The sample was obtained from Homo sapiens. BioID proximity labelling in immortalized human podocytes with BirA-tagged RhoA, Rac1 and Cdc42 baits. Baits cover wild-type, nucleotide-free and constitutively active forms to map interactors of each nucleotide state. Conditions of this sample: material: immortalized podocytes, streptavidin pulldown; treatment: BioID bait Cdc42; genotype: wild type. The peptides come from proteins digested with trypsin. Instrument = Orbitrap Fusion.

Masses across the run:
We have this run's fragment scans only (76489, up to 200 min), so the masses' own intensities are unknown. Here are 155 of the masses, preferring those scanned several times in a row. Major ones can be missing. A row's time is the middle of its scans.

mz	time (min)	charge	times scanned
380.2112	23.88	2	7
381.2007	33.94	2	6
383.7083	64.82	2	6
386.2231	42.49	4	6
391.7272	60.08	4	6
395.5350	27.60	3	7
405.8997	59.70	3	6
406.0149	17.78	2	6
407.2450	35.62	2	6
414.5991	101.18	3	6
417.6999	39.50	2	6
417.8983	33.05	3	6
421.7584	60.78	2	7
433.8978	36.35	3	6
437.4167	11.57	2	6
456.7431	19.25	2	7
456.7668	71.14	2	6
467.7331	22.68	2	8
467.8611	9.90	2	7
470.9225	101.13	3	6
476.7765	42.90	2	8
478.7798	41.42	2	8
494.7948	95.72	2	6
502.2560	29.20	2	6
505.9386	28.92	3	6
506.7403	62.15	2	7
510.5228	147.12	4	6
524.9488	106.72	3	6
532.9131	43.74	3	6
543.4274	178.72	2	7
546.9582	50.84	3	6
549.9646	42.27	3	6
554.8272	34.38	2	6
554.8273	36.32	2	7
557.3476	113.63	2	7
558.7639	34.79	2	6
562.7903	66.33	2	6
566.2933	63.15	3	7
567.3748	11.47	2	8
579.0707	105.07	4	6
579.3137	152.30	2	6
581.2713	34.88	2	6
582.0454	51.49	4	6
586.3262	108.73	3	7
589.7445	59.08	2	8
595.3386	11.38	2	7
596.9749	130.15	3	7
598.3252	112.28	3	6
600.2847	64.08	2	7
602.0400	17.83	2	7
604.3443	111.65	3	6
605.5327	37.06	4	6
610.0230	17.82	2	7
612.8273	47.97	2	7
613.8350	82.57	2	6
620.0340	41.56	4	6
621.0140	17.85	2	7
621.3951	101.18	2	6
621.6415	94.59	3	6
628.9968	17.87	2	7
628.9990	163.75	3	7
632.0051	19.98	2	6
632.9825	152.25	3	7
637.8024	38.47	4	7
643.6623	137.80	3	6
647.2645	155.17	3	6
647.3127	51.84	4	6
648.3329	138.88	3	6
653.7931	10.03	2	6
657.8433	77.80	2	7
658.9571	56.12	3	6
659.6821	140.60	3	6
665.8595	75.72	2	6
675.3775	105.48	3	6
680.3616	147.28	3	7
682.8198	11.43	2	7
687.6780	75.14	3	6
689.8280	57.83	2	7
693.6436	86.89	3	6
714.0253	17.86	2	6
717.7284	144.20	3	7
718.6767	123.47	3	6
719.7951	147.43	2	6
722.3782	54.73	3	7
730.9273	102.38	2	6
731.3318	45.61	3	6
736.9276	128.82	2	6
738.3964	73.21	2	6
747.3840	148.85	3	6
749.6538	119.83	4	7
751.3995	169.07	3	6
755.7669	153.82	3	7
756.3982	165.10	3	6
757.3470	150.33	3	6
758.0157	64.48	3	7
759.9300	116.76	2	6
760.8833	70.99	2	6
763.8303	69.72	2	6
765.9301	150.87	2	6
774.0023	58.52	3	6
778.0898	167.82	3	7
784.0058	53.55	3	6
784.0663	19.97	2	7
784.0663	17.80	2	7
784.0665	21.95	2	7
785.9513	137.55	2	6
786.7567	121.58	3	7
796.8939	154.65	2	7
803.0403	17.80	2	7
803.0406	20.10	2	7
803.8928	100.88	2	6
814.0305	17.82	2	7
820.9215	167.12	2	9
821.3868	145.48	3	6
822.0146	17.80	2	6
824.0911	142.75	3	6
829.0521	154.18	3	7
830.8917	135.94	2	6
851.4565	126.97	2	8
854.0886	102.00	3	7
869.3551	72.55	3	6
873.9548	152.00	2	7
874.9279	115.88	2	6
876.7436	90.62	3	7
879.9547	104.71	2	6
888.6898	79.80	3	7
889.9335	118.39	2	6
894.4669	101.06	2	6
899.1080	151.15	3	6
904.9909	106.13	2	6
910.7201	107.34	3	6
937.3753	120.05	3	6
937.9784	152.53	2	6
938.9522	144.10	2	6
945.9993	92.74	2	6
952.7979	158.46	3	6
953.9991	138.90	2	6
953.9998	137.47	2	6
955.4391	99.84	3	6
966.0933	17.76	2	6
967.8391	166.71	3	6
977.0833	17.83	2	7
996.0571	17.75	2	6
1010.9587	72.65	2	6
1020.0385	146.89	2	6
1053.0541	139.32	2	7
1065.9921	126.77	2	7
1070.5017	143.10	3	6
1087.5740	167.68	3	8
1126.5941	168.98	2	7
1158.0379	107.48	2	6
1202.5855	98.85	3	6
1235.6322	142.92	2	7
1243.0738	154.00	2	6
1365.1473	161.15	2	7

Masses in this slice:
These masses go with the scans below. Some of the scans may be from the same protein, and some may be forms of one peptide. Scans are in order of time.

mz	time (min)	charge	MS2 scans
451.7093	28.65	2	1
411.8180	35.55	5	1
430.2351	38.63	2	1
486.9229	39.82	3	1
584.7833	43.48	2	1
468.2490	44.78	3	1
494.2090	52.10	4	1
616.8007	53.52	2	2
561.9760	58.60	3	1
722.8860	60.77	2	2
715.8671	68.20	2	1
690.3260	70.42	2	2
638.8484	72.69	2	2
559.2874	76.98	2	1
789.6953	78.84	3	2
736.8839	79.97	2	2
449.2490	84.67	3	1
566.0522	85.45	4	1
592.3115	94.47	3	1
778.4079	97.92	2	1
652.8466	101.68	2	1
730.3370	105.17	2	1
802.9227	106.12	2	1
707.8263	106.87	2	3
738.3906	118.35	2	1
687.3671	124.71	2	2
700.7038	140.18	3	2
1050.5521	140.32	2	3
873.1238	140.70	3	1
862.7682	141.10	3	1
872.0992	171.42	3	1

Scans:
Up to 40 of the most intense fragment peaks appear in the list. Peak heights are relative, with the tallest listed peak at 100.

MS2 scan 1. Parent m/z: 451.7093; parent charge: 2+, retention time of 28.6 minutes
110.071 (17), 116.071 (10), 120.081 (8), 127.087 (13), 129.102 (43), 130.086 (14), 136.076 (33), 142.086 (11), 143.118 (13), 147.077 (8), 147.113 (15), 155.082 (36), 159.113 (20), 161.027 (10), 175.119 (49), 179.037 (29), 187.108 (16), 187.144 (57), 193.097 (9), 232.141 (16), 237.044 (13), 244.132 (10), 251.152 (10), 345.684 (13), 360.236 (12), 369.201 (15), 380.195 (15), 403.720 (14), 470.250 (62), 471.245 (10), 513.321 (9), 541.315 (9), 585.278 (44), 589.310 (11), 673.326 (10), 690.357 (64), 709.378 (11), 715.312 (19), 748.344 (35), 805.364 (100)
Candidate peptides: {"PGYDTHGR": 0.99}
Peak labels: 175.119 y1; 232.141 y2; 369.201 y3; 470.250 y4; 585.278 y5; 748.344 y6; 805.364 y7; 155.082 b2; 127.087 a2; 110.071 H immonium; 136.076 Y immonium

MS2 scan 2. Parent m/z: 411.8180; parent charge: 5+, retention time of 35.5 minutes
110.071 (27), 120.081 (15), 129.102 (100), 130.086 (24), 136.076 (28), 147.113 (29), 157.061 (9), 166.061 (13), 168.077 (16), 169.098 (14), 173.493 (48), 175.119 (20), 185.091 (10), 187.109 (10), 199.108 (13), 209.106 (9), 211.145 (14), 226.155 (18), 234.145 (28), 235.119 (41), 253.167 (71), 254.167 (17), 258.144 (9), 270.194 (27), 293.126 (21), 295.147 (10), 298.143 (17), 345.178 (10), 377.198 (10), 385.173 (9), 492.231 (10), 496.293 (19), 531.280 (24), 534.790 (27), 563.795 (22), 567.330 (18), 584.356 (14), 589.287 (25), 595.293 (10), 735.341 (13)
Candidate peptides: no confident match

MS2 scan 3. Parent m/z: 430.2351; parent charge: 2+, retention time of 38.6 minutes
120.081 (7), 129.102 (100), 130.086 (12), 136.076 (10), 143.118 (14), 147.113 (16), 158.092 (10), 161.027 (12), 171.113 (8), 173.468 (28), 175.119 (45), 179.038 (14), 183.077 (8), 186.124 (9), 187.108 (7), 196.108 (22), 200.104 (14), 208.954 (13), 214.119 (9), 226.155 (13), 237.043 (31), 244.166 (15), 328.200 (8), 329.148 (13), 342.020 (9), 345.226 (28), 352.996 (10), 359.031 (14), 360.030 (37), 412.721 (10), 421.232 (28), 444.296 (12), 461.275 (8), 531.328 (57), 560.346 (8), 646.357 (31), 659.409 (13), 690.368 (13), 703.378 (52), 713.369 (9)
Candidate peptides: {"(+27.99)-KGDSVGLR": 0.90}
Peak labels: 175.119 y1; 345.226 y3; 444.296 y4; 531.328 y5; 646.357 y6; 703.378 y7; 214.119 b2; 329.148 b3; 158.092 y1-NH3; 328.200 y3-NH3; 196.108 b2-H2O; 129.102 a1; 186.124 a2; 421.232 precursor-H2O^2; 143.118 int GL-CO; 171.113 int GL; 187.108 int SV

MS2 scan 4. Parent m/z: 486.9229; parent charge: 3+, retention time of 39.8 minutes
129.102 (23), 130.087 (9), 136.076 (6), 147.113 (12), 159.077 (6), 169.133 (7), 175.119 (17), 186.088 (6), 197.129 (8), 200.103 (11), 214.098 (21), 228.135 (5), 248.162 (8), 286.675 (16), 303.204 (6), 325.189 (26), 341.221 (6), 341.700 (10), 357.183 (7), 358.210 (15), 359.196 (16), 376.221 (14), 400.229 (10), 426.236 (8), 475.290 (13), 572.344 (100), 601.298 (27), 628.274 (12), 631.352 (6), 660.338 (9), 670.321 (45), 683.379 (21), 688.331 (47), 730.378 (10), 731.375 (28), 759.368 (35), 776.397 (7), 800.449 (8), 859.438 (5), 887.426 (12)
Candidate peptides: {"SREDLSAQPVQTK": 0.99}
Peak labels: 147.113 y1; 248.162 y2; 376.221 y3; 475.290 y4; 572.344 y5; 286.675 y5^2; 601.298 b5; 688.331 b6; 759.368 b7; 887.426 b8; 129.102 y1-H2O; 130.087 y1-NH3; 358.210 y3-H2O; 359.196 y3-NH3; 683.379 y6-NH3; 341.700 y6-H2O^2; 670.321 b6-H2O; 660.338 a6; 731.375 a7; 159.077 int SA; 169.133 int PV-CO; 197.129 int PV; 200.103 int AQ; 228.135 int VQ; 325.189 int QPV; 426.236 int PVQT

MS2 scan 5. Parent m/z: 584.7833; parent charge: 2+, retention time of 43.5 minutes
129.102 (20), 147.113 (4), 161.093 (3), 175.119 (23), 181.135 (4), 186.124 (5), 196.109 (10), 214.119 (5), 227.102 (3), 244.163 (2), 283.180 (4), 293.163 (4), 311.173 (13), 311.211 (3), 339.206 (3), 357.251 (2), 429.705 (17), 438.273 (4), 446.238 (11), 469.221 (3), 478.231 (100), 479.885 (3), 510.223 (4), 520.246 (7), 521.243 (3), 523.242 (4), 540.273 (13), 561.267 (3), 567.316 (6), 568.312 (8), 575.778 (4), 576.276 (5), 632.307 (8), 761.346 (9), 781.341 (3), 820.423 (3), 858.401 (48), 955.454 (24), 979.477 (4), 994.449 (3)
Candidate peptides: {"(+27.99)-GKPPEADGVDR": 0.85}
Peak labels: 175.119 y1; 446.238 y4; 561.267 y5; 632.307 y6; 761.346 y7; 858.401 y8; 429.705 y8^2; 955.454 y9; 478.231 y9^2; 214.119 b2; 311.173 b3; 994.449 b10; 469.221 y9-H2O^2; 196.109 b2-H2O; 293.163 b3-H2O; 520.246 b5-NH3; 186.124 a2; 283.180 a3; 575.778 precursor-H2O^2; 576.276 precursor-NH3^2; 227.102 int PE; 510.223 int PPEAD

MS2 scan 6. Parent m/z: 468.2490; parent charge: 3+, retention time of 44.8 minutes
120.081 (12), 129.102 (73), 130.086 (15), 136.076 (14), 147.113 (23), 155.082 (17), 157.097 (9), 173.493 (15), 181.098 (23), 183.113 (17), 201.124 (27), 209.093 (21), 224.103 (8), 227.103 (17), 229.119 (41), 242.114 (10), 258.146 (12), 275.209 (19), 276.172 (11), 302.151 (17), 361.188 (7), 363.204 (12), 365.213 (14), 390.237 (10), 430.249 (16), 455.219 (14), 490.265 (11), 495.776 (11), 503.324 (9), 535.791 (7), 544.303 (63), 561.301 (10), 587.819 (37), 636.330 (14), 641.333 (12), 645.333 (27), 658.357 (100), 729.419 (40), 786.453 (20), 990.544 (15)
Candidate peptides: {"IDSPGFKPASQQK": 0.99}
Peak labels: 147.113 y1; 490.265 y4; 561.301 y5; 658.357 y6; 786.453 y7; 990.544 y9; 495.776 y9^2; 544.303 y10^2; 363.204 y10^3; 587.819 y11^2; 645.333 y12^2; 229.119 b2; 129.102 y1-H2O; 130.086 y1-NH3; 258.146 y2-NH3; 641.333 y6-NH3; 535.791 y10-NH3^2; 636.330 y12-H2O^2; 201.124 a2; 155.082 int PG; 224.103 int SPG-H2O; 242.114 int SPG; 276.172 int FK; 302.151 int PGF; 430.249 int PGFK; 120.081 F immonium

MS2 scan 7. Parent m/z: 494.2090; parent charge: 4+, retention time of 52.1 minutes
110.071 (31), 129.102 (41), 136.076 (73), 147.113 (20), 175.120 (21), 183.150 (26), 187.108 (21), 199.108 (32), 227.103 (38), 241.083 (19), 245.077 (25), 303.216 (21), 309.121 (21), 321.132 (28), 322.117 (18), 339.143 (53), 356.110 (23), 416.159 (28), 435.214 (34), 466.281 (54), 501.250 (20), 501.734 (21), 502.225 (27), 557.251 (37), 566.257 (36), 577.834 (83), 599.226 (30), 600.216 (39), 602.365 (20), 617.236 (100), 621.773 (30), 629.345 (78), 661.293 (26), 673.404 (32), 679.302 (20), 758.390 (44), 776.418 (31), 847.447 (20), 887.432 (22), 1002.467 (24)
Candidate peptides: {"SNHYDPEEDEEYYRK": 0.99}
Peak labels: 147.113 y1; 303.216 y2; 466.281 y3; 629.345 y4; 758.390 y5; 887.432 y6; 1002.467 y7; 501.734 y7^2; 566.257 y8^2; 679.302 y10^2; 339.143 b3; 617.236 b5; 309.121 b5^2; 129.102 y1-H2O; 435.214 y6-H2O^2; 557.251 y8-H2O^2; 621.773 y9-H2O^2; 321.132 b3-H2O; 322.117 b3-NH3; 599.226 b5-H2O; 600.216 b5-NH3; 199.108 int PE-CO; 227.103 int PE; 245.077 int ED; 416.159 int HYD; 110.071 H immonium; 136.076 Y immonium

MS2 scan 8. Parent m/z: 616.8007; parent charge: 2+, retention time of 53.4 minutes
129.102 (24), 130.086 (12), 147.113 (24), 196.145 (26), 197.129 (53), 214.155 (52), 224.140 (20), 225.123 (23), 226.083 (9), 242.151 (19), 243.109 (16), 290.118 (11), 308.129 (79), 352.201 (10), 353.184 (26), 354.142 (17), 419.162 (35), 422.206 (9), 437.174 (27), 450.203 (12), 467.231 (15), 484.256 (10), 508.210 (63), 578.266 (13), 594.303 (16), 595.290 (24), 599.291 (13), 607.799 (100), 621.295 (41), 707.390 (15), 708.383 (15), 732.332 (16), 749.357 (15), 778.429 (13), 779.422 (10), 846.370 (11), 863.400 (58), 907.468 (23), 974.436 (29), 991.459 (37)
Candidate peptides: {"QLQNQLAEC(+58.01)K": 0.99}
Peak labels: 147.113 y1; 308.129 y2; 437.174 y3; 508.210 y4; 621.295 y5; 749.357 y6; 863.400 y7; 991.459 y8; 242.151 b2; 484.256 b4; 129.102 y1-H2O; 130.086 y1-NH3; 290.118 y2-H2O; 419.162 y3-H2O; 732.332 y6-NH3; 846.370 y7-NH3; 974.436 y8-NH3; 224.140 b2-H2O; 225.123 b2-NH3; 352.201 b3-H2O; 353.184 b3-NH3; 467.231 b4-NH3; 594.303 b5-H2O; 595.290 b5-NH3; 707.390 b6-H2O; 778.429 b7-H2O; 907.468 b8-H2O; 214.155 a2; 607.799 precursor-H2O^2; 243.109 int QN

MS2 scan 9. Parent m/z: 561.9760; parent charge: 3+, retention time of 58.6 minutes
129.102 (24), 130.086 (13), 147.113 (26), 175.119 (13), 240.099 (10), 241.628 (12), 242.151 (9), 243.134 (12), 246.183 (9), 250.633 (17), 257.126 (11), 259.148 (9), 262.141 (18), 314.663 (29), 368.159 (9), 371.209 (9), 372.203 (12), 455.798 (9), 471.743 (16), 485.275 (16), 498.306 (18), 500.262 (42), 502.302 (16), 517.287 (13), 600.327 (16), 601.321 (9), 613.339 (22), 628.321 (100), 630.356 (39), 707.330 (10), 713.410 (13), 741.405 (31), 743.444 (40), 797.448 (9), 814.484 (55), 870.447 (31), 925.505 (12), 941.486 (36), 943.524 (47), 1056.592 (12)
Candidate peptides: {"RQSQQLEALQQQVK": 0.99}
Peak labels: 147.113 y1; 246.183 y2; 502.302 y4; 630.356 y5; 743.444 y6; 814.484 y7; 943.524 y8; 372.203 b3; 500.262 b4; 250.633 b4^2; 628.321 b5; 314.663 b5^2; 741.405 b6; 371.209 b6^2; 870.447 b7; 941.486 b8; 129.102 y1-H2O; 130.086 y1-NH3; 485.275 y4-NH3; 613.339 y5-NH3; 797.448 y7-NH3; 925.505 y8-H2O; 241.628 b4-H2O^2; 600.327 a5; 713.410 a6; 242.151 int QL; 243.134 int LE; 257.126 int QQ

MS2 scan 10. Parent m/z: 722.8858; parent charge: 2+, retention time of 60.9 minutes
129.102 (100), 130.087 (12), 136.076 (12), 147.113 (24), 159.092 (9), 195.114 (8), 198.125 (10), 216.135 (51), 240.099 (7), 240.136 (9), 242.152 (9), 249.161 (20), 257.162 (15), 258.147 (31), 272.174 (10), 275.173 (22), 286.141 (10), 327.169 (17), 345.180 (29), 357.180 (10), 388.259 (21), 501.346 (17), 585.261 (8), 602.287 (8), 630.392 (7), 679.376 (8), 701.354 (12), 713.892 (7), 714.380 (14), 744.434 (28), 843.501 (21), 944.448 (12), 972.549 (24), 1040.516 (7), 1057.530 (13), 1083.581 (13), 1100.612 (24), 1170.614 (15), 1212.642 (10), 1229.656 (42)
Candidate peptides: {"SKEQEVNELLQK": 0.99}
Peak labels: 147.113 y1; 275.173 y2; 388.259 y3; 501.346 y4; 630.392 y5; 744.434 y6; 843.501 y7; 972.549 y8; 1100.612 y9; 1229.656 y10; 679.376 y11^2; 216.135 b2; 345.180 b3; 602.287 b5; 701.354 b6; 944.448 b8; 1057.530 b9; 1170.614 b10; 129.102 y1-H2O; 130.087 y1-NH3; 257.162 y2-H2O; 258.147 y2-NH3; 1083.581 y9-NH3; 1212.642 y10-NH3; 198.125 b2-H2O; 327.169 b3-H2O; 585.261 b5-NH3; 1040.516 b9-NH3; 713.892 precursor-H2O^2; 714.380 precursor-NH3^2; 242.152 int LQ; 357.180 int QEV

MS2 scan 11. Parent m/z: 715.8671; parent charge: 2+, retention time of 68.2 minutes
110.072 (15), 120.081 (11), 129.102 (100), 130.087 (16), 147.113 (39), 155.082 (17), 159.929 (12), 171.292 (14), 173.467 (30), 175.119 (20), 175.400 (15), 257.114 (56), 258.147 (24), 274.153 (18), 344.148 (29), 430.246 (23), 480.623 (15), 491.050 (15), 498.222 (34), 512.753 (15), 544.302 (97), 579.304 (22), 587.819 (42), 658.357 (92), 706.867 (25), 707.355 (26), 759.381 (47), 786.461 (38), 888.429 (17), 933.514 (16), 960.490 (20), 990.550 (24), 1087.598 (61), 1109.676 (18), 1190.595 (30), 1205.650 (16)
Against scan 6, this peptide measures about 27.99 Da heavier. Shared peaks include that scan's y1, y6, y7, y9, y10^2 and y11^2. Shifted by that mass: scan 6's b2 to 257.114.
Candidate peptides: {"(+27.99)-IDSPGFKPASQQK": 0.85}
Peak labels: 147.113 y1; 658.357 y6; 786.461 y7; 933.514 y8; 990.550 y9; 1087.598 y10; 544.302 y10^2; 587.819 y11^2; 257.114 b2; 344.148 b3; 498.222 b5; 129.102 y1-H2O; 130.087 y1-NH3; 258.147 y2-NH3; 579.304 y11-NH3^2; 706.867 precursor-H2O^2; 707.355 precursor-NH3^2; 155.082 int PG; 430.246 int PGFK; 120.081 F immonium

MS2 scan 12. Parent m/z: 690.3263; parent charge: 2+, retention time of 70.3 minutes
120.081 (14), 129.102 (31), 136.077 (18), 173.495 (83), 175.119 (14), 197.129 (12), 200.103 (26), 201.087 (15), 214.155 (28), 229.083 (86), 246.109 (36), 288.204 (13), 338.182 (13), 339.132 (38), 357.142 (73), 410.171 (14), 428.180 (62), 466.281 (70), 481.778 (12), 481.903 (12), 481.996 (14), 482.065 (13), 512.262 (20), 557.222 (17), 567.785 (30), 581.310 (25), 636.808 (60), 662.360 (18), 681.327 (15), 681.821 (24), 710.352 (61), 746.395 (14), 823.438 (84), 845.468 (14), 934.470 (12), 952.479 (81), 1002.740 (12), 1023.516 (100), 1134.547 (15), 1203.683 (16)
Candidate peptides: {"(+27.99)-EAQAELEDYRK": 0.85}
Peak labels: 466.281 y3; 581.310 y4; 710.352 y5; 823.438 y6; 952.479 y7; 1023.516 y8; 512.262 y8^2; 229.083 b2; 357.142 b3; 428.180 b4; 557.222 b5; 129.102 y1-H2O; 934.470 y7-H2O; 1134.547 y9-NH3; 339.132 b3-H2O; 410.171 b4-H2O; 201.087 a2; 681.327 precursor-H2O^2; 681.821 precursor-NH3^2; 200.103 int AQ; 136.077 Y immonium

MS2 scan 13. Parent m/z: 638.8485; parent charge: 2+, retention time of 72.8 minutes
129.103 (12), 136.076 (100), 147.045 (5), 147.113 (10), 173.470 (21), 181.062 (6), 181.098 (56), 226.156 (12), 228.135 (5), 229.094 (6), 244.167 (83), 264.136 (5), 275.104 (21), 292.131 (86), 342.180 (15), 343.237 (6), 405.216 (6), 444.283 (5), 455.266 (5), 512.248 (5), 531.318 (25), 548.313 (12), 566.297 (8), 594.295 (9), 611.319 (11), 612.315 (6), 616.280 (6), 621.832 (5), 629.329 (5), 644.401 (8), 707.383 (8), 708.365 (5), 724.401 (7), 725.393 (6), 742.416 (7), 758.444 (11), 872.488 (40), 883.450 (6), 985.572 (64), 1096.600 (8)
Candidate peptides: {"YQINNISTVPK": 0.99}
Peak labels: 147.113 y1; 244.167 y2; 343.237 y3; 444.283 y4; 531.318 y5; 644.401 y6; 758.444 y7; 872.488 y8; 985.572 y9; 292.131 b2; 405.216 b3; 129.103 y1-H2O; 226.156 y2-H2O; 1096.600 y10-NH3; 548.313 y10-H2O^2; 275.104 b2-NH3; 616.280 b5-NH3; 264.136 a2; 228.135 int IN; 229.094 int NN; 342.180 int INN; 455.266 int INNI; 136.076 Y immonium

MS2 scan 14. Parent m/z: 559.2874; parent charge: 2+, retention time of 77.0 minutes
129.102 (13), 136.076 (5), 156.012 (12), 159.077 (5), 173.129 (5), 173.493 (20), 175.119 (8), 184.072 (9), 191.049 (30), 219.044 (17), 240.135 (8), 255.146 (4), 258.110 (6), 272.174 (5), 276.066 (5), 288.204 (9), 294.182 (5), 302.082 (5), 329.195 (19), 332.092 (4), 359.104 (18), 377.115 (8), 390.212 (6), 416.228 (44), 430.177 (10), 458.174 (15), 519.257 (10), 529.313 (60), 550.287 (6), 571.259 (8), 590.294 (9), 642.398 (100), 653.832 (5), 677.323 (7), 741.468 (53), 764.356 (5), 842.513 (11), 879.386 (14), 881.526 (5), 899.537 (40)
Candidate peptides: {"GC(+58.01)GTVLLSGPR": 0.99}
Peak labels: 175.119 y1; 272.174 y2; 329.195 y3; 416.228 y4; 529.313 y5; 642.398 y6; 741.468 y7; 842.513 y8; 899.537 y9; 219.044 b2; 276.066 b3; 377.115 b4; 255.146 y2-NH3; 881.526 y9-H2O; 359.104 b4-H2O; 458.174 b5-H2O; 571.259 b6-H2O; 191.049 a2; 550.287 precursor-H2O^2; 159.077 int GT

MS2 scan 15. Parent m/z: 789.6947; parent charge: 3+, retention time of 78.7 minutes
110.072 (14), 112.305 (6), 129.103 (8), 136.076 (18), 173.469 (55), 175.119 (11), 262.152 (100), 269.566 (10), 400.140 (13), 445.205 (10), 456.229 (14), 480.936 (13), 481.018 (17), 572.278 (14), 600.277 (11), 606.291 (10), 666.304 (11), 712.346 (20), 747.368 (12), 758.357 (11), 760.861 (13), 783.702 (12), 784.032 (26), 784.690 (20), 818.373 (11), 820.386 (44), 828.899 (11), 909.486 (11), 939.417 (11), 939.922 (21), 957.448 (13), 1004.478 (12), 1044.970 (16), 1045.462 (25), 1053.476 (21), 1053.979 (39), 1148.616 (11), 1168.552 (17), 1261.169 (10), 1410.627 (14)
Candidate peptides: {"Q(-17.03)PYPSRPPFDNQHSQDLDSR": 0.30}
Peak labels: 175.119 y1; 262.152 y2; 820.386 y7; 957.448 y8; 600.277 y10^2; 712.346 b6; 1168.552 b10; 939.417 b16^2; 1053.476 b18^2; 1044.970 b18-NH3^2; 783.702 precursor-H2O^3; 784.032 precursor-NH3^3; 110.072 H immonium; 136.076 Y immonium; 939.922 b16^2 iso1; 1053.979 b18^2 iso1

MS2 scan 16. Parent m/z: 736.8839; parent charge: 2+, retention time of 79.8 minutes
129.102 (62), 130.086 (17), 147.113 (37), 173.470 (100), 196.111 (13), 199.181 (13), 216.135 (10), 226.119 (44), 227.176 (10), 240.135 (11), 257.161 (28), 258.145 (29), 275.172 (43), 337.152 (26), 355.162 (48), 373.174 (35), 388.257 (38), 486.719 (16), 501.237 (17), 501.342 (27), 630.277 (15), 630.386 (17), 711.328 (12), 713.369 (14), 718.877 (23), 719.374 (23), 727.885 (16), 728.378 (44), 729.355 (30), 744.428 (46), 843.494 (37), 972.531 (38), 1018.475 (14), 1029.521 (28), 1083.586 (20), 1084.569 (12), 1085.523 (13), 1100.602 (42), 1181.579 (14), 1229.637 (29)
Against scan 10, the neutral mass is about 28.00 Da heavier. The peaks in common include that scan's y3, y4, y5, y6, y7, y8, y9 and y10. Moved by the same mass: scan 10's b3 to 373.174, b5 to 630.277, b6 to 729.355, b9 to 1085.523.
Candidate peptides: {"(+27.99)-SKEQEVNELLQK": 0.90}
Peak labels: 147.113 y1; 275.172 y2; 388.257 y3; 501.342 y4; 630.386 y5; 744.428 y6; 843.494 y7; 972.531 y8; 1100.602 y9; 1229.637 y10; 373.174 b3; 501.237 b4; 630.277 b5; 729.355 b6; 486.719 b8^2; 1085.523 b9; 129.102 y1-H2O; 130.086 y1-NH3; 257.161 y2-H2O; 258.145 y2-NH3; 1083.586 y9-NH3; 226.119 b2-H2O; 355.162 b3-H2O; 711.328 b6-H2O; 1181.579 b10-NH3; 216.135 a2; 727.885 precursor-H2O^2; 728.378 precursor-NH3^2; 199.181 int LL-CO; 227.176 int LL

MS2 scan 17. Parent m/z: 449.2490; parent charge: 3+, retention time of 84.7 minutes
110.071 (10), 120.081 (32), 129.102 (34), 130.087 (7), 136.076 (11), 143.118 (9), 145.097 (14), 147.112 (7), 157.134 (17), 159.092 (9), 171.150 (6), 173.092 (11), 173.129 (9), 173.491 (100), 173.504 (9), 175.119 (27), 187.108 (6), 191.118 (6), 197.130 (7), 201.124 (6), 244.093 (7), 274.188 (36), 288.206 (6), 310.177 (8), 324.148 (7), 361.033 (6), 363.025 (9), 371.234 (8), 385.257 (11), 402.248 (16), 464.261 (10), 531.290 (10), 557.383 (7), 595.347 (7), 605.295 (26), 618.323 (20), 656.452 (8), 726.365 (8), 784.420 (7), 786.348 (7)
Candidate peptides: {"TAVVVGTITDDVR": 0.90}
Peak labels: 175.119 y1; 274.188 y2; 605.295 y5; 173.092 b2; 371.234 b4; 145.097 a2

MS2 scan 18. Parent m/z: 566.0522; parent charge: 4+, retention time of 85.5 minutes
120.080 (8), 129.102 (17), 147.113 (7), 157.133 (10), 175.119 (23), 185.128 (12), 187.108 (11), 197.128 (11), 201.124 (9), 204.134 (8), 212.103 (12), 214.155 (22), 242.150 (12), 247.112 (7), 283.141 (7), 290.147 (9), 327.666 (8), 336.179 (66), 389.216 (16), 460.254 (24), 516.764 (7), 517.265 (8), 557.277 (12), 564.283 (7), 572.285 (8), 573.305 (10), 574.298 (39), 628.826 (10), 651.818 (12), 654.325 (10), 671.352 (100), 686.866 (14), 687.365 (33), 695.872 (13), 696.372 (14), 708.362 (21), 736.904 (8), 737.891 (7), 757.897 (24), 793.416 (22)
Candidate peptides: {"QIIDQDKHALLDVTPNAVDR": 0.90}
Peak labels: 175.119 y1; 290.147 y2; 389.216 y3; 460.254 y4; 574.298 y5; 671.352 y6; 336.179 y6^2; 242.150 b2; 695.872 b12^2; 696.372 b19^3; 557.277 y5-NH3; 654.325 y6-NH3; 327.666 y6-NH3^2; 516.764 b9-NH3^2; 573.305 b10-NH3^2; 686.866 b12-H2O^2; 687.365 b12-NH3^2; 736.904 b13-NH3^2; 214.155 a2; 157.133 int AL-CO; 185.128 int AL; 201.124 int VT; 212.103 int PN; 283.141 int PNA; 517.265 b9-NH3^2 iso1

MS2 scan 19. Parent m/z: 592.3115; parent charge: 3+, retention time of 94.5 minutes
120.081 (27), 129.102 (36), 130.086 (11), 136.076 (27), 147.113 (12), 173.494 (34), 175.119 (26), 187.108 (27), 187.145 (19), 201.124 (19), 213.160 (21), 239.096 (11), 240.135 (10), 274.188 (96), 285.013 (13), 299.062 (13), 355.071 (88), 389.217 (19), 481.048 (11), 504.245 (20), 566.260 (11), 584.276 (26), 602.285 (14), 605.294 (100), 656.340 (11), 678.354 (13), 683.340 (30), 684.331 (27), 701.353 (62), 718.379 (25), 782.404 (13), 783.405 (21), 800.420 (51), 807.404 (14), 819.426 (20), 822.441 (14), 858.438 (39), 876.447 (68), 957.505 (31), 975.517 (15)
Compared with scan 17, the neutral mass is about 429.19 Da heavier. Shared peaks include that scan's y1, y2 and y5. Moved by the same mass: that scan's b2 to 602.285 (b5 here), b4 to 800.420 (b7 here).
Candidate peptides: {"ENK(+58.01)TAVVVGTITDDVR": 0.70}
Peak labels: 175.119 y1; 274.188 y2; 389.217 y3; 504.245 y4; 605.294 y5; 718.379 y6; 819.426 y7; 876.447 y8; 975.517 y9; 602.285 b5; 701.353 b6; 800.420 b7; 858.438 y8-H2O; 957.505 y9-H2O; 584.276 b5-H2O; 683.340 b6-H2O; 684.331 b6-NH3; 782.404 b7-H2O

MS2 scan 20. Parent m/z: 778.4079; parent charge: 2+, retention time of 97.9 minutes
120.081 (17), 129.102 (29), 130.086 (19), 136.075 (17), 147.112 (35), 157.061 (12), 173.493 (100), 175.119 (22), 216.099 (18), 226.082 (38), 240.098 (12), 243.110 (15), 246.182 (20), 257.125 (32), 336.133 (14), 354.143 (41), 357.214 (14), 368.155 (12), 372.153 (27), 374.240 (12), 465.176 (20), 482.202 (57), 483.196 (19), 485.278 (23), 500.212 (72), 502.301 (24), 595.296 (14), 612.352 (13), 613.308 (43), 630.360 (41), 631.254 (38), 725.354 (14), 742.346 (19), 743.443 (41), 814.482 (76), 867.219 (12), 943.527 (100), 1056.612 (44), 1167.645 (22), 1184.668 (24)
Relative to scan 9, this peptide measures about 128.10 Da lighter. Shared peaks include that scan's y1, y2, y4, y5, y6, y7 and y8. Moved by the same mass: scan 9's b4 to 372.153 (b3 here), b5 to 500.212 (b4 here), b7 to 742.346 (b6 here).
Candidate peptides: {"(+27.99)-QSQQLEALQQQVK": 0.90}
Peak labels: 147.112 y1; 246.182 y2; 374.240 y3; 502.301 y4; 630.360 y5; 743.443 y6; 814.482 y7; 943.527 y8; 1056.612 y9; 1184.668 y10; 157.061 b1; 372.153 b3; 500.212 b4; 742.346 b6; 129.102 y1-H2O; 130.086 y1-NH3; 357.214 y3-NH3; 485.278 y4-NH3; 1167.645 y10-NH3; 226.082 b2-H2O; 354.143 b3-H2O; 482.202 b4-H2O; 216.099 a2; 257.125 int QQ

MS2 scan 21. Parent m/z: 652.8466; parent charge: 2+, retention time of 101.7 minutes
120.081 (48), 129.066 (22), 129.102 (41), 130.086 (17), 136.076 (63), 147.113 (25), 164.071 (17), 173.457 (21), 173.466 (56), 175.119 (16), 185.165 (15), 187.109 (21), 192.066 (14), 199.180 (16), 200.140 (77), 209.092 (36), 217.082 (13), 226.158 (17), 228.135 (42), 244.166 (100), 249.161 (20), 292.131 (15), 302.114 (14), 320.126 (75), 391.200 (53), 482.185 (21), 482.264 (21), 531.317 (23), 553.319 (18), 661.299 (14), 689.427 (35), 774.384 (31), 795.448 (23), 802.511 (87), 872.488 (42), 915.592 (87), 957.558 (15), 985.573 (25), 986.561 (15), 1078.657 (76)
Against scan 13, the neutral mass is about 28.00 Da heavier. The peaks in common include that scan's y1, y2, y5, y8 and y9. Shifted by that mass: that scan's b2 to 320.126.
Candidate peptides: {"(+27.99)-YQINNISTVPK": 0.90}
Peak labels: 147.113 y1; 244.166 y2; 531.317 y5; 872.488 y8; 985.573 y9; 192.066 b1; 320.126 b2; 661.299 b5; 774.384 b6; 129.102 y1-H2O; 130.086 y1-NH3; 226.158 y2-H2O; 302.114 b2-H2O; 164.071 a1; 292.131 a2; 136.076 Y immonium

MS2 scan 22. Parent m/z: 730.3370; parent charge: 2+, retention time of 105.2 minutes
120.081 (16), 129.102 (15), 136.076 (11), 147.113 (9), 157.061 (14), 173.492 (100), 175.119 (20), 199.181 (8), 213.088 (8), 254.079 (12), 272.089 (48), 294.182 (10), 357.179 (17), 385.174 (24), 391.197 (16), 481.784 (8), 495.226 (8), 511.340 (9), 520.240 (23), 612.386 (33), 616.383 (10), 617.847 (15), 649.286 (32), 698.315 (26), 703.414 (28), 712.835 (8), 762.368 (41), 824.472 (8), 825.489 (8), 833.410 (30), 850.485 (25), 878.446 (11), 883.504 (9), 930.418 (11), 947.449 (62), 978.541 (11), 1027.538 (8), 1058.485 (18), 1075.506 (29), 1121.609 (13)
Candidate peptides: {"(+27.99)-QDLQNALEESER": 0.90}
Peak labels: 175.119 y1; 391.197 y3; 520.240 y4; 649.286 y5; 762.368 y6; 833.410 y7; 947.449 y8; 1075.506 y9; 157.061 b1; 272.089 b2; 385.174 b3; 698.315 b6; 930.418 y8-NH3; 1058.485 y9-NH3; 254.079 b2-H2O; 495.226 b4-H2O; 357.179 a3

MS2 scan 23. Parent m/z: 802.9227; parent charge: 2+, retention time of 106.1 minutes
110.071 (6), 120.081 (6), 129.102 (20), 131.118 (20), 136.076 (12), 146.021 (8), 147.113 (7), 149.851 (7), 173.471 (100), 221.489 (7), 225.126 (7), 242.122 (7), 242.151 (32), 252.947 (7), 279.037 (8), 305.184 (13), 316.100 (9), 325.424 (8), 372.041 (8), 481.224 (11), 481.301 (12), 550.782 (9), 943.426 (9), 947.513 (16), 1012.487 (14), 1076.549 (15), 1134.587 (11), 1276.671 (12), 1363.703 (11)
Candidate peptides: {"LQSSLES(+27.99)EVSVLASK": 0.20, "LQSSLESEVS(+27.99)VLASK": 0.20}
Peak labels (best match): 147.113 y1; 305.184 y3; 947.513 y9; 1076.549 y10; 1276.671 y12; 1363.703 y13; 242.151 b2; 129.102 y1-H2O; 225.126 b2-NH3

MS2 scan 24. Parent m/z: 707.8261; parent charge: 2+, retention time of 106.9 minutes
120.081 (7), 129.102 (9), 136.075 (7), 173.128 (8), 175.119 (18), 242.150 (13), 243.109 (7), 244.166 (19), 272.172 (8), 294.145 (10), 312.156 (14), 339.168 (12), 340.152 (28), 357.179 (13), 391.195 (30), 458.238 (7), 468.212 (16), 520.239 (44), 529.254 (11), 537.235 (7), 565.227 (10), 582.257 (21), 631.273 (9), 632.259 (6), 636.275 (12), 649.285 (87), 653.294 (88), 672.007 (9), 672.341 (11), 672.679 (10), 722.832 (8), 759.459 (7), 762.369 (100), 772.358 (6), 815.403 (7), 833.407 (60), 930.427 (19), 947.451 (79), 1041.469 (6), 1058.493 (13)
Against scan 22, this peptide measures about 45.02 Da lighter. Recurring here: that scan's y1, y3, y4, y5, y6, y7 and y8. Moved by the same mass: that scan's b3 to 340.152, b6 to 653.294.
Candidate peptides: {"(-17.03)-QDLQNALEESER": 0.99}
Peak labels: 175.119 y1; 391.195 y3; 520.239 y4; 649.285 y5; 762.369 y6; 833.407 y7; 947.451 y8; 340.152 b3; 468.212 b4; 582.257 b5; 653.294 b6; 631.273 y5-H2O; 632.259 y5-NH3; 815.403 y7-H2O; 930.427 y8-NH3; 529.254 y9-H2O^2; 565.227 b5-NH3; 312.156 a3; 242.150 int LQ; 243.109 int QN; 357.179 int DLQ

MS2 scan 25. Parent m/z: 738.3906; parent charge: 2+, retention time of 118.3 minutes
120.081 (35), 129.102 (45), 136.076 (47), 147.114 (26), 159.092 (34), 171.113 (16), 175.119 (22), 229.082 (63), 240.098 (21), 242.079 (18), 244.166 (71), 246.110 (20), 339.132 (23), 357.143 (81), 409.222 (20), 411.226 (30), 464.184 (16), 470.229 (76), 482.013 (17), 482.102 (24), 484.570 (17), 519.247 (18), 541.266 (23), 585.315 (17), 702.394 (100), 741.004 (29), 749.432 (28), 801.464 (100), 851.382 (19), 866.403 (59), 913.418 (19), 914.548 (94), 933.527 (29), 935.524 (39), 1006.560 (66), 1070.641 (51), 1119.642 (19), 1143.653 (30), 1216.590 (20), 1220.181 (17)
Candidate peptides: {"(+27.99)-AEQLASVQYTLPK": 0.85}
Peak labels: 147.114 y1; 244.166 y2; 749.432 y6; 935.524 y8; 1006.560 y9; 1119.642 y10; 229.082 b2; 357.143 b3; 470.229 b4; 541.266 b5; 129.102 y1-H2O; 339.132 b3-H2O; 136.076 Y immonium

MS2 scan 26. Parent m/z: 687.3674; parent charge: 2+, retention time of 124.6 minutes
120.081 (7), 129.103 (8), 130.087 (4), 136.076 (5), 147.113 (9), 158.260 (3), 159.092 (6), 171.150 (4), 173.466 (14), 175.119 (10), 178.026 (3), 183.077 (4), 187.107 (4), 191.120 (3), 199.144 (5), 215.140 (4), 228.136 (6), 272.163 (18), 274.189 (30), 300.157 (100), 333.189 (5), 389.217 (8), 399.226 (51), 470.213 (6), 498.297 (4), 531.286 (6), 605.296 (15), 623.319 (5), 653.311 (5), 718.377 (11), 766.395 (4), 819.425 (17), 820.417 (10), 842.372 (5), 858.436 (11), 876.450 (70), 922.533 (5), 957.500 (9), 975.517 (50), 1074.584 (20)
Against scan 17, the neutral mass is about 28.00 Da heavier. Recurring here: that scan's y1, y2 and y5. Shifted by that mass: that scan's b4 to 399.226.
Candidate peptides: {"(+27.99)-TAVVVGTITDDVR": 0.90}
Peak labels: 175.119 y1; 274.189 y2; 389.217 y3; 605.296 y5; 718.377 y6; 819.425 y7; 876.450 y8; 975.517 y9; 1074.584 y10; 300.157 b3; 399.226 b4; 498.297 b5; 858.436 y8-H2O; 957.500 y9-H2O; 183.077 b2-H2O; 272.163 a3; 171.150 int VV-CO; 199.144 int VV; 215.140 int TI

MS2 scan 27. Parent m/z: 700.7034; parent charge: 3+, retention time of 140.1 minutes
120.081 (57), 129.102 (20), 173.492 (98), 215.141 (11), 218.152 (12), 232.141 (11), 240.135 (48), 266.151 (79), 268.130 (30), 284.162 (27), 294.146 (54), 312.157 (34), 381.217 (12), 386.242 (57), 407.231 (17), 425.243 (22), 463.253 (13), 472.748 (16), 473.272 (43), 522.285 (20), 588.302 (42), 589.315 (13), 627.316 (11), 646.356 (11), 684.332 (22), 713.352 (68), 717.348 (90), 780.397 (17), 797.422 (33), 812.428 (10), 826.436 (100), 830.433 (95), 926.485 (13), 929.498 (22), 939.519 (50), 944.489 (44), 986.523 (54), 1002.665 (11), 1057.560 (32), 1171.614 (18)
Candidate peptides: {"LAGGNDVGIFVAGVLEDSPAAK": 0.99}
Peak labels: 218.152 y2; 386.242 y4; 473.272 y5; 588.302 y6; 717.348 y7; 830.433 y8; 929.498 y9; 986.523 y10; 1057.560 y11; 627.316 b7; 684.332 b8; 797.422 b9; 944.489 b10; 1171.614 b13; 129.102 y1-H2O; 812.428 y8-H2O; 780.397 b9-NH3; 926.485 b10-H2O; 240.135 int PAA; 120.081 F immonium

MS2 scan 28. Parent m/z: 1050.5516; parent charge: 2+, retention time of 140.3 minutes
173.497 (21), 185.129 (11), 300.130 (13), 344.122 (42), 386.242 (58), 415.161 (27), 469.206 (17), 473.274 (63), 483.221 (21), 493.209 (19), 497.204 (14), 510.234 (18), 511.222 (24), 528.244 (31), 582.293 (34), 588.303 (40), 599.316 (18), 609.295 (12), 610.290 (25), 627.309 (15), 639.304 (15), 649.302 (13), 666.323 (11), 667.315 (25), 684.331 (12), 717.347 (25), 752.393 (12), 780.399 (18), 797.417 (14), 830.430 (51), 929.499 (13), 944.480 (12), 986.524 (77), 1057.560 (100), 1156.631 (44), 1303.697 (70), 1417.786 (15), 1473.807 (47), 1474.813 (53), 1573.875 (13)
The same neutral mass as scan 27, at another charge and at about the same time. Recurring here: that scan's y4, y5, y6, y7, y8, y9, y10 and y11.
Candidate peptides: {"LAGGNDVGIFVAGVLEDSPAAK": 0.99}
Peak labels: 386.242 y4; 473.274 y5; 588.303 y6; 717.347 y7; 830.430 y8; 929.499 y9; 986.524 y10; 1057.560 y11; 1156.631 y12; 1303.697 y13; 1473.807 y15; 185.129 b2; 528.244 b6; 627.309 b7; 684.331 b8; 797.417 b9; 944.480 b10; 510.234 b6-H2O; 511.222 b6-NH3; 609.295 b7-H2O; 610.290 b7-NH3; 666.323 b8-H2O; 667.315 b8-NH3; 780.399 b9-NH3; 599.316 a7; 300.130 int AGGN; 344.122 int GGND; 1474.813 y15 iso1

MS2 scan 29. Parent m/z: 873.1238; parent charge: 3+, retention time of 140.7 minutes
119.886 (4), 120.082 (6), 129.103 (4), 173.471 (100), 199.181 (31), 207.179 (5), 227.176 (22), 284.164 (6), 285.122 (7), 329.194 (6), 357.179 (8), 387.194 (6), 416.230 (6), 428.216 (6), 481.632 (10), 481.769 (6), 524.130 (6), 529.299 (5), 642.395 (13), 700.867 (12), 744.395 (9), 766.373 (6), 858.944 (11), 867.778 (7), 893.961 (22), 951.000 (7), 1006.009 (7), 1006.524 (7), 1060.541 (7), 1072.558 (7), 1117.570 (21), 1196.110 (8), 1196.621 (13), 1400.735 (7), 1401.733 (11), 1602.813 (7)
Candidate peptides: {"ILTFDQLALDSPK(+58.01)GC(+58.01)GTVLLSGPR": 0.40}
Peak labels: 329.194 y3; 416.230 y4; 529.299 y5; 642.395 y6; 1060.541 y10; 1117.570 y11; 1400.735 y13; 700.867 y13^2; 893.961 y17^2; 1196.110 y22^2; 227.176 b2; 1006.009 y19-NH3^2; 199.181 a2; 357.179 int DQL; 428.216 int DQLA; 120.082 F immonium; 1196.621 y22^2 iso1; 1401.733 y13 iso1

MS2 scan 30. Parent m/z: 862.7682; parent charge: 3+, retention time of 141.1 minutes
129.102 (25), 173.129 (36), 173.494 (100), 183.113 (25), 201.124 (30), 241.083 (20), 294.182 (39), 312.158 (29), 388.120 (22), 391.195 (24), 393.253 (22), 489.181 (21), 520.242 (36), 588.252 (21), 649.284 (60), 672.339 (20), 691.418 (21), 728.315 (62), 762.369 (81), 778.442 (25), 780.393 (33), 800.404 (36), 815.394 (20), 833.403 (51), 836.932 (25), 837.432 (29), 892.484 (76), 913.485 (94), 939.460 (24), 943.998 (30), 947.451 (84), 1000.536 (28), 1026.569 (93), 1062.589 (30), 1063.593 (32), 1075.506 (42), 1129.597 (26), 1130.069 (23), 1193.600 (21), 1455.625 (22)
Against scan 22, this peptide measures about 1126.62 Da heavier. Recurring here: scan 22's y3, y4, y5, y6, y7, y8 and y9.
Candidate peptides: {"VTEEEINVLKQDLQNALEESER": 0.99}
Peak labels: 391.195 y3; 520.242 y4; 649.284 y5; 762.369 y6; 833.403 y7; 947.451 y8; 1075.506 y9; 780.393 y13^2; 836.932 y14^2; 1193.600 y20^2; 201.124 b2; 588.252 b5; 815.394 b7; 183.113 b2-H2O; 312.158 b3-H2O; 173.129 a2; 837.432 y14^2 iso1

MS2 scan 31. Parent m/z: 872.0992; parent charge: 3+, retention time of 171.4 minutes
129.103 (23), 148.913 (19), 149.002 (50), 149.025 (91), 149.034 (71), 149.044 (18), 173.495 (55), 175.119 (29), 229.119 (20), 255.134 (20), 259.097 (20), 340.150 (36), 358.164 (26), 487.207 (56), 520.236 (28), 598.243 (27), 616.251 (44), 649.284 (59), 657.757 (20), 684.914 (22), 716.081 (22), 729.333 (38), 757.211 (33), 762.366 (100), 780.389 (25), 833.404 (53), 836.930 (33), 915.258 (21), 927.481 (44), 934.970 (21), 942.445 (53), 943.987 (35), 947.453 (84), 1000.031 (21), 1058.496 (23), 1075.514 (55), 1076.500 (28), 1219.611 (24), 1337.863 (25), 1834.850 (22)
Compared with scan 30, the neutral mass is about 27.99 Da heavier. Recurring here: that scan's y4, y5, y6, y7, y8, y9, y13^2 and y14^2. Moved by the same mass: that scan's b2 to 229.119, b5 to 616.251.
Candidate peptides: {"(+27.99)-VTEEEINVLKQDLQNALEESER": 0.90}
Peak labels: 175.119 y1; 520.236 y4; 649.284 y5; 762.366 y6; 833.404 y7; 947.453 y8; 1075.514 y9; 780.389 y13^2; 836.930 y14^2; 1000.031 y17^2; 229.119 b2; 358.164 b3; 487.207 b4; 616.251 b5; 729.333 b6; 942.445 b8; 934.970 y16-NH3^2; 340.150 b3-H2O; 598.243 b5-H2O

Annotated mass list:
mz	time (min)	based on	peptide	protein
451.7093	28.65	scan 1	PGYDTHGR	TJP1
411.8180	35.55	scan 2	unassigned	-
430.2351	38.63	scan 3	(+27.99)-KGDSVGLR	TJP1 (or a close relative)
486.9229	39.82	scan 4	SREDLSAQPVQTK	TJP1
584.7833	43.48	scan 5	(+27.99)-GKPPEADGVDR	TJP1
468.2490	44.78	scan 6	IDSPGFKPASQQK	TJP1
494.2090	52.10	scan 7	SNHYDPEEDEEYYRK	TJP1
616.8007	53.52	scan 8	QLQNQLAEC(+58.01)K	RAI14
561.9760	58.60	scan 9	RQSQQLEALQQQVK	RAI14
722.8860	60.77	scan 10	SKEQEVNELLQK	RAI14
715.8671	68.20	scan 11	(+27.99)-IDSPGFKPASQQK	TJP1
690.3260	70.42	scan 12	(+27.99)-EAQAELEDYRK	RAI14
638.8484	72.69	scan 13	YQINNISTVPK	TJP1
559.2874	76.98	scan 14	GC(+58.01)GTVLLSGPR	RPL18
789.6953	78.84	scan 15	Q(-17.03)PYPSRPPFDNQHSQDLDSR (only a guess)	TJP1, if the peptide is right
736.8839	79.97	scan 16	(+27.99)-SKEQEVNELLQK	RAI14
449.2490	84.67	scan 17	TAVVVGTITDDVR	RPL18
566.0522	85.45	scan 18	QIIDQDKHALLDVTPNAVDR	TJP1
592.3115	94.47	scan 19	ENK(+58.01)TAVVVGTITDDVR (uncertain)	RPL18, if the peptide is right
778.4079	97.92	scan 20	(+27.99)-QSQQLEALQQQVK	RAI14
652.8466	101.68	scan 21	(+27.99)-YQINNISTVPK	TJP1
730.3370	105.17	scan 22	(+27.99)-QDLQNALEESER	RAI14
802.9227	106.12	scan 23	LQSSLES(+27.99)EVSVLASK (only a guess)	RAI14, if the peptide is right
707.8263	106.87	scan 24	(-17.03)-QDLQNALEESER	RAI14
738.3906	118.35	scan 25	(+27.99)-AEQLASVQYTLPK	TJP1
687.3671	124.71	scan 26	(+27.99)-TAVVVGTITDDVR	RPL18
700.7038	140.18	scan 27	LAGGNDVGIFVAGVLEDSPAAK	TJP1
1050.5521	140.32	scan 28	LAGGNDVGIFVAGVLEDSPAAK	TJP1
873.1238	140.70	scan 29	ILTFDQLALDSPK(+58.01)GC(+58.01)GTVLLSGPR (only a guess)	RPL18, if the peptide is right
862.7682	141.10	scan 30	VTEEEINVLKQDLQNALEESER	RAI14
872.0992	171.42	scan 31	(+27.99)-VTEEEINVLKQDLQNALEESER	RAI14

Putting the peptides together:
- Scans 1, 3, 4, 5, 6, 7, 11, 13, 18, 21, 25, 27 and 28: 10 peptides of Tight junction protein 1 (TJP1, Q07157). These scans cover residues 429-458, 580-592, 617-629, 696-715, 910-922, 1163-1170, 1343-1357, 1402-1412 and 1602-1612 of its 1748 residues. 1 of the peptides could also come from a close relative. Scan 15 may belong here too.
- Scans 8, 9, 10, 12, 16, 20, 22, 24, 30 and 31: 7 peptides of Ankycorbin (RAI14, Q9P0K7). These scans cover residues 527-548, 654-664, 844-855 and 913-936 of its 980 residues. Scan 23 may belong here too.
- Scans 14, 17 and 26: 2 peptides of Large ribosomal subunit protein eL18 (RPL18, Q07020). These scans cover residues 79-91 and 133-143 of its 188 residues. Scans 19 and 29 may belong here too.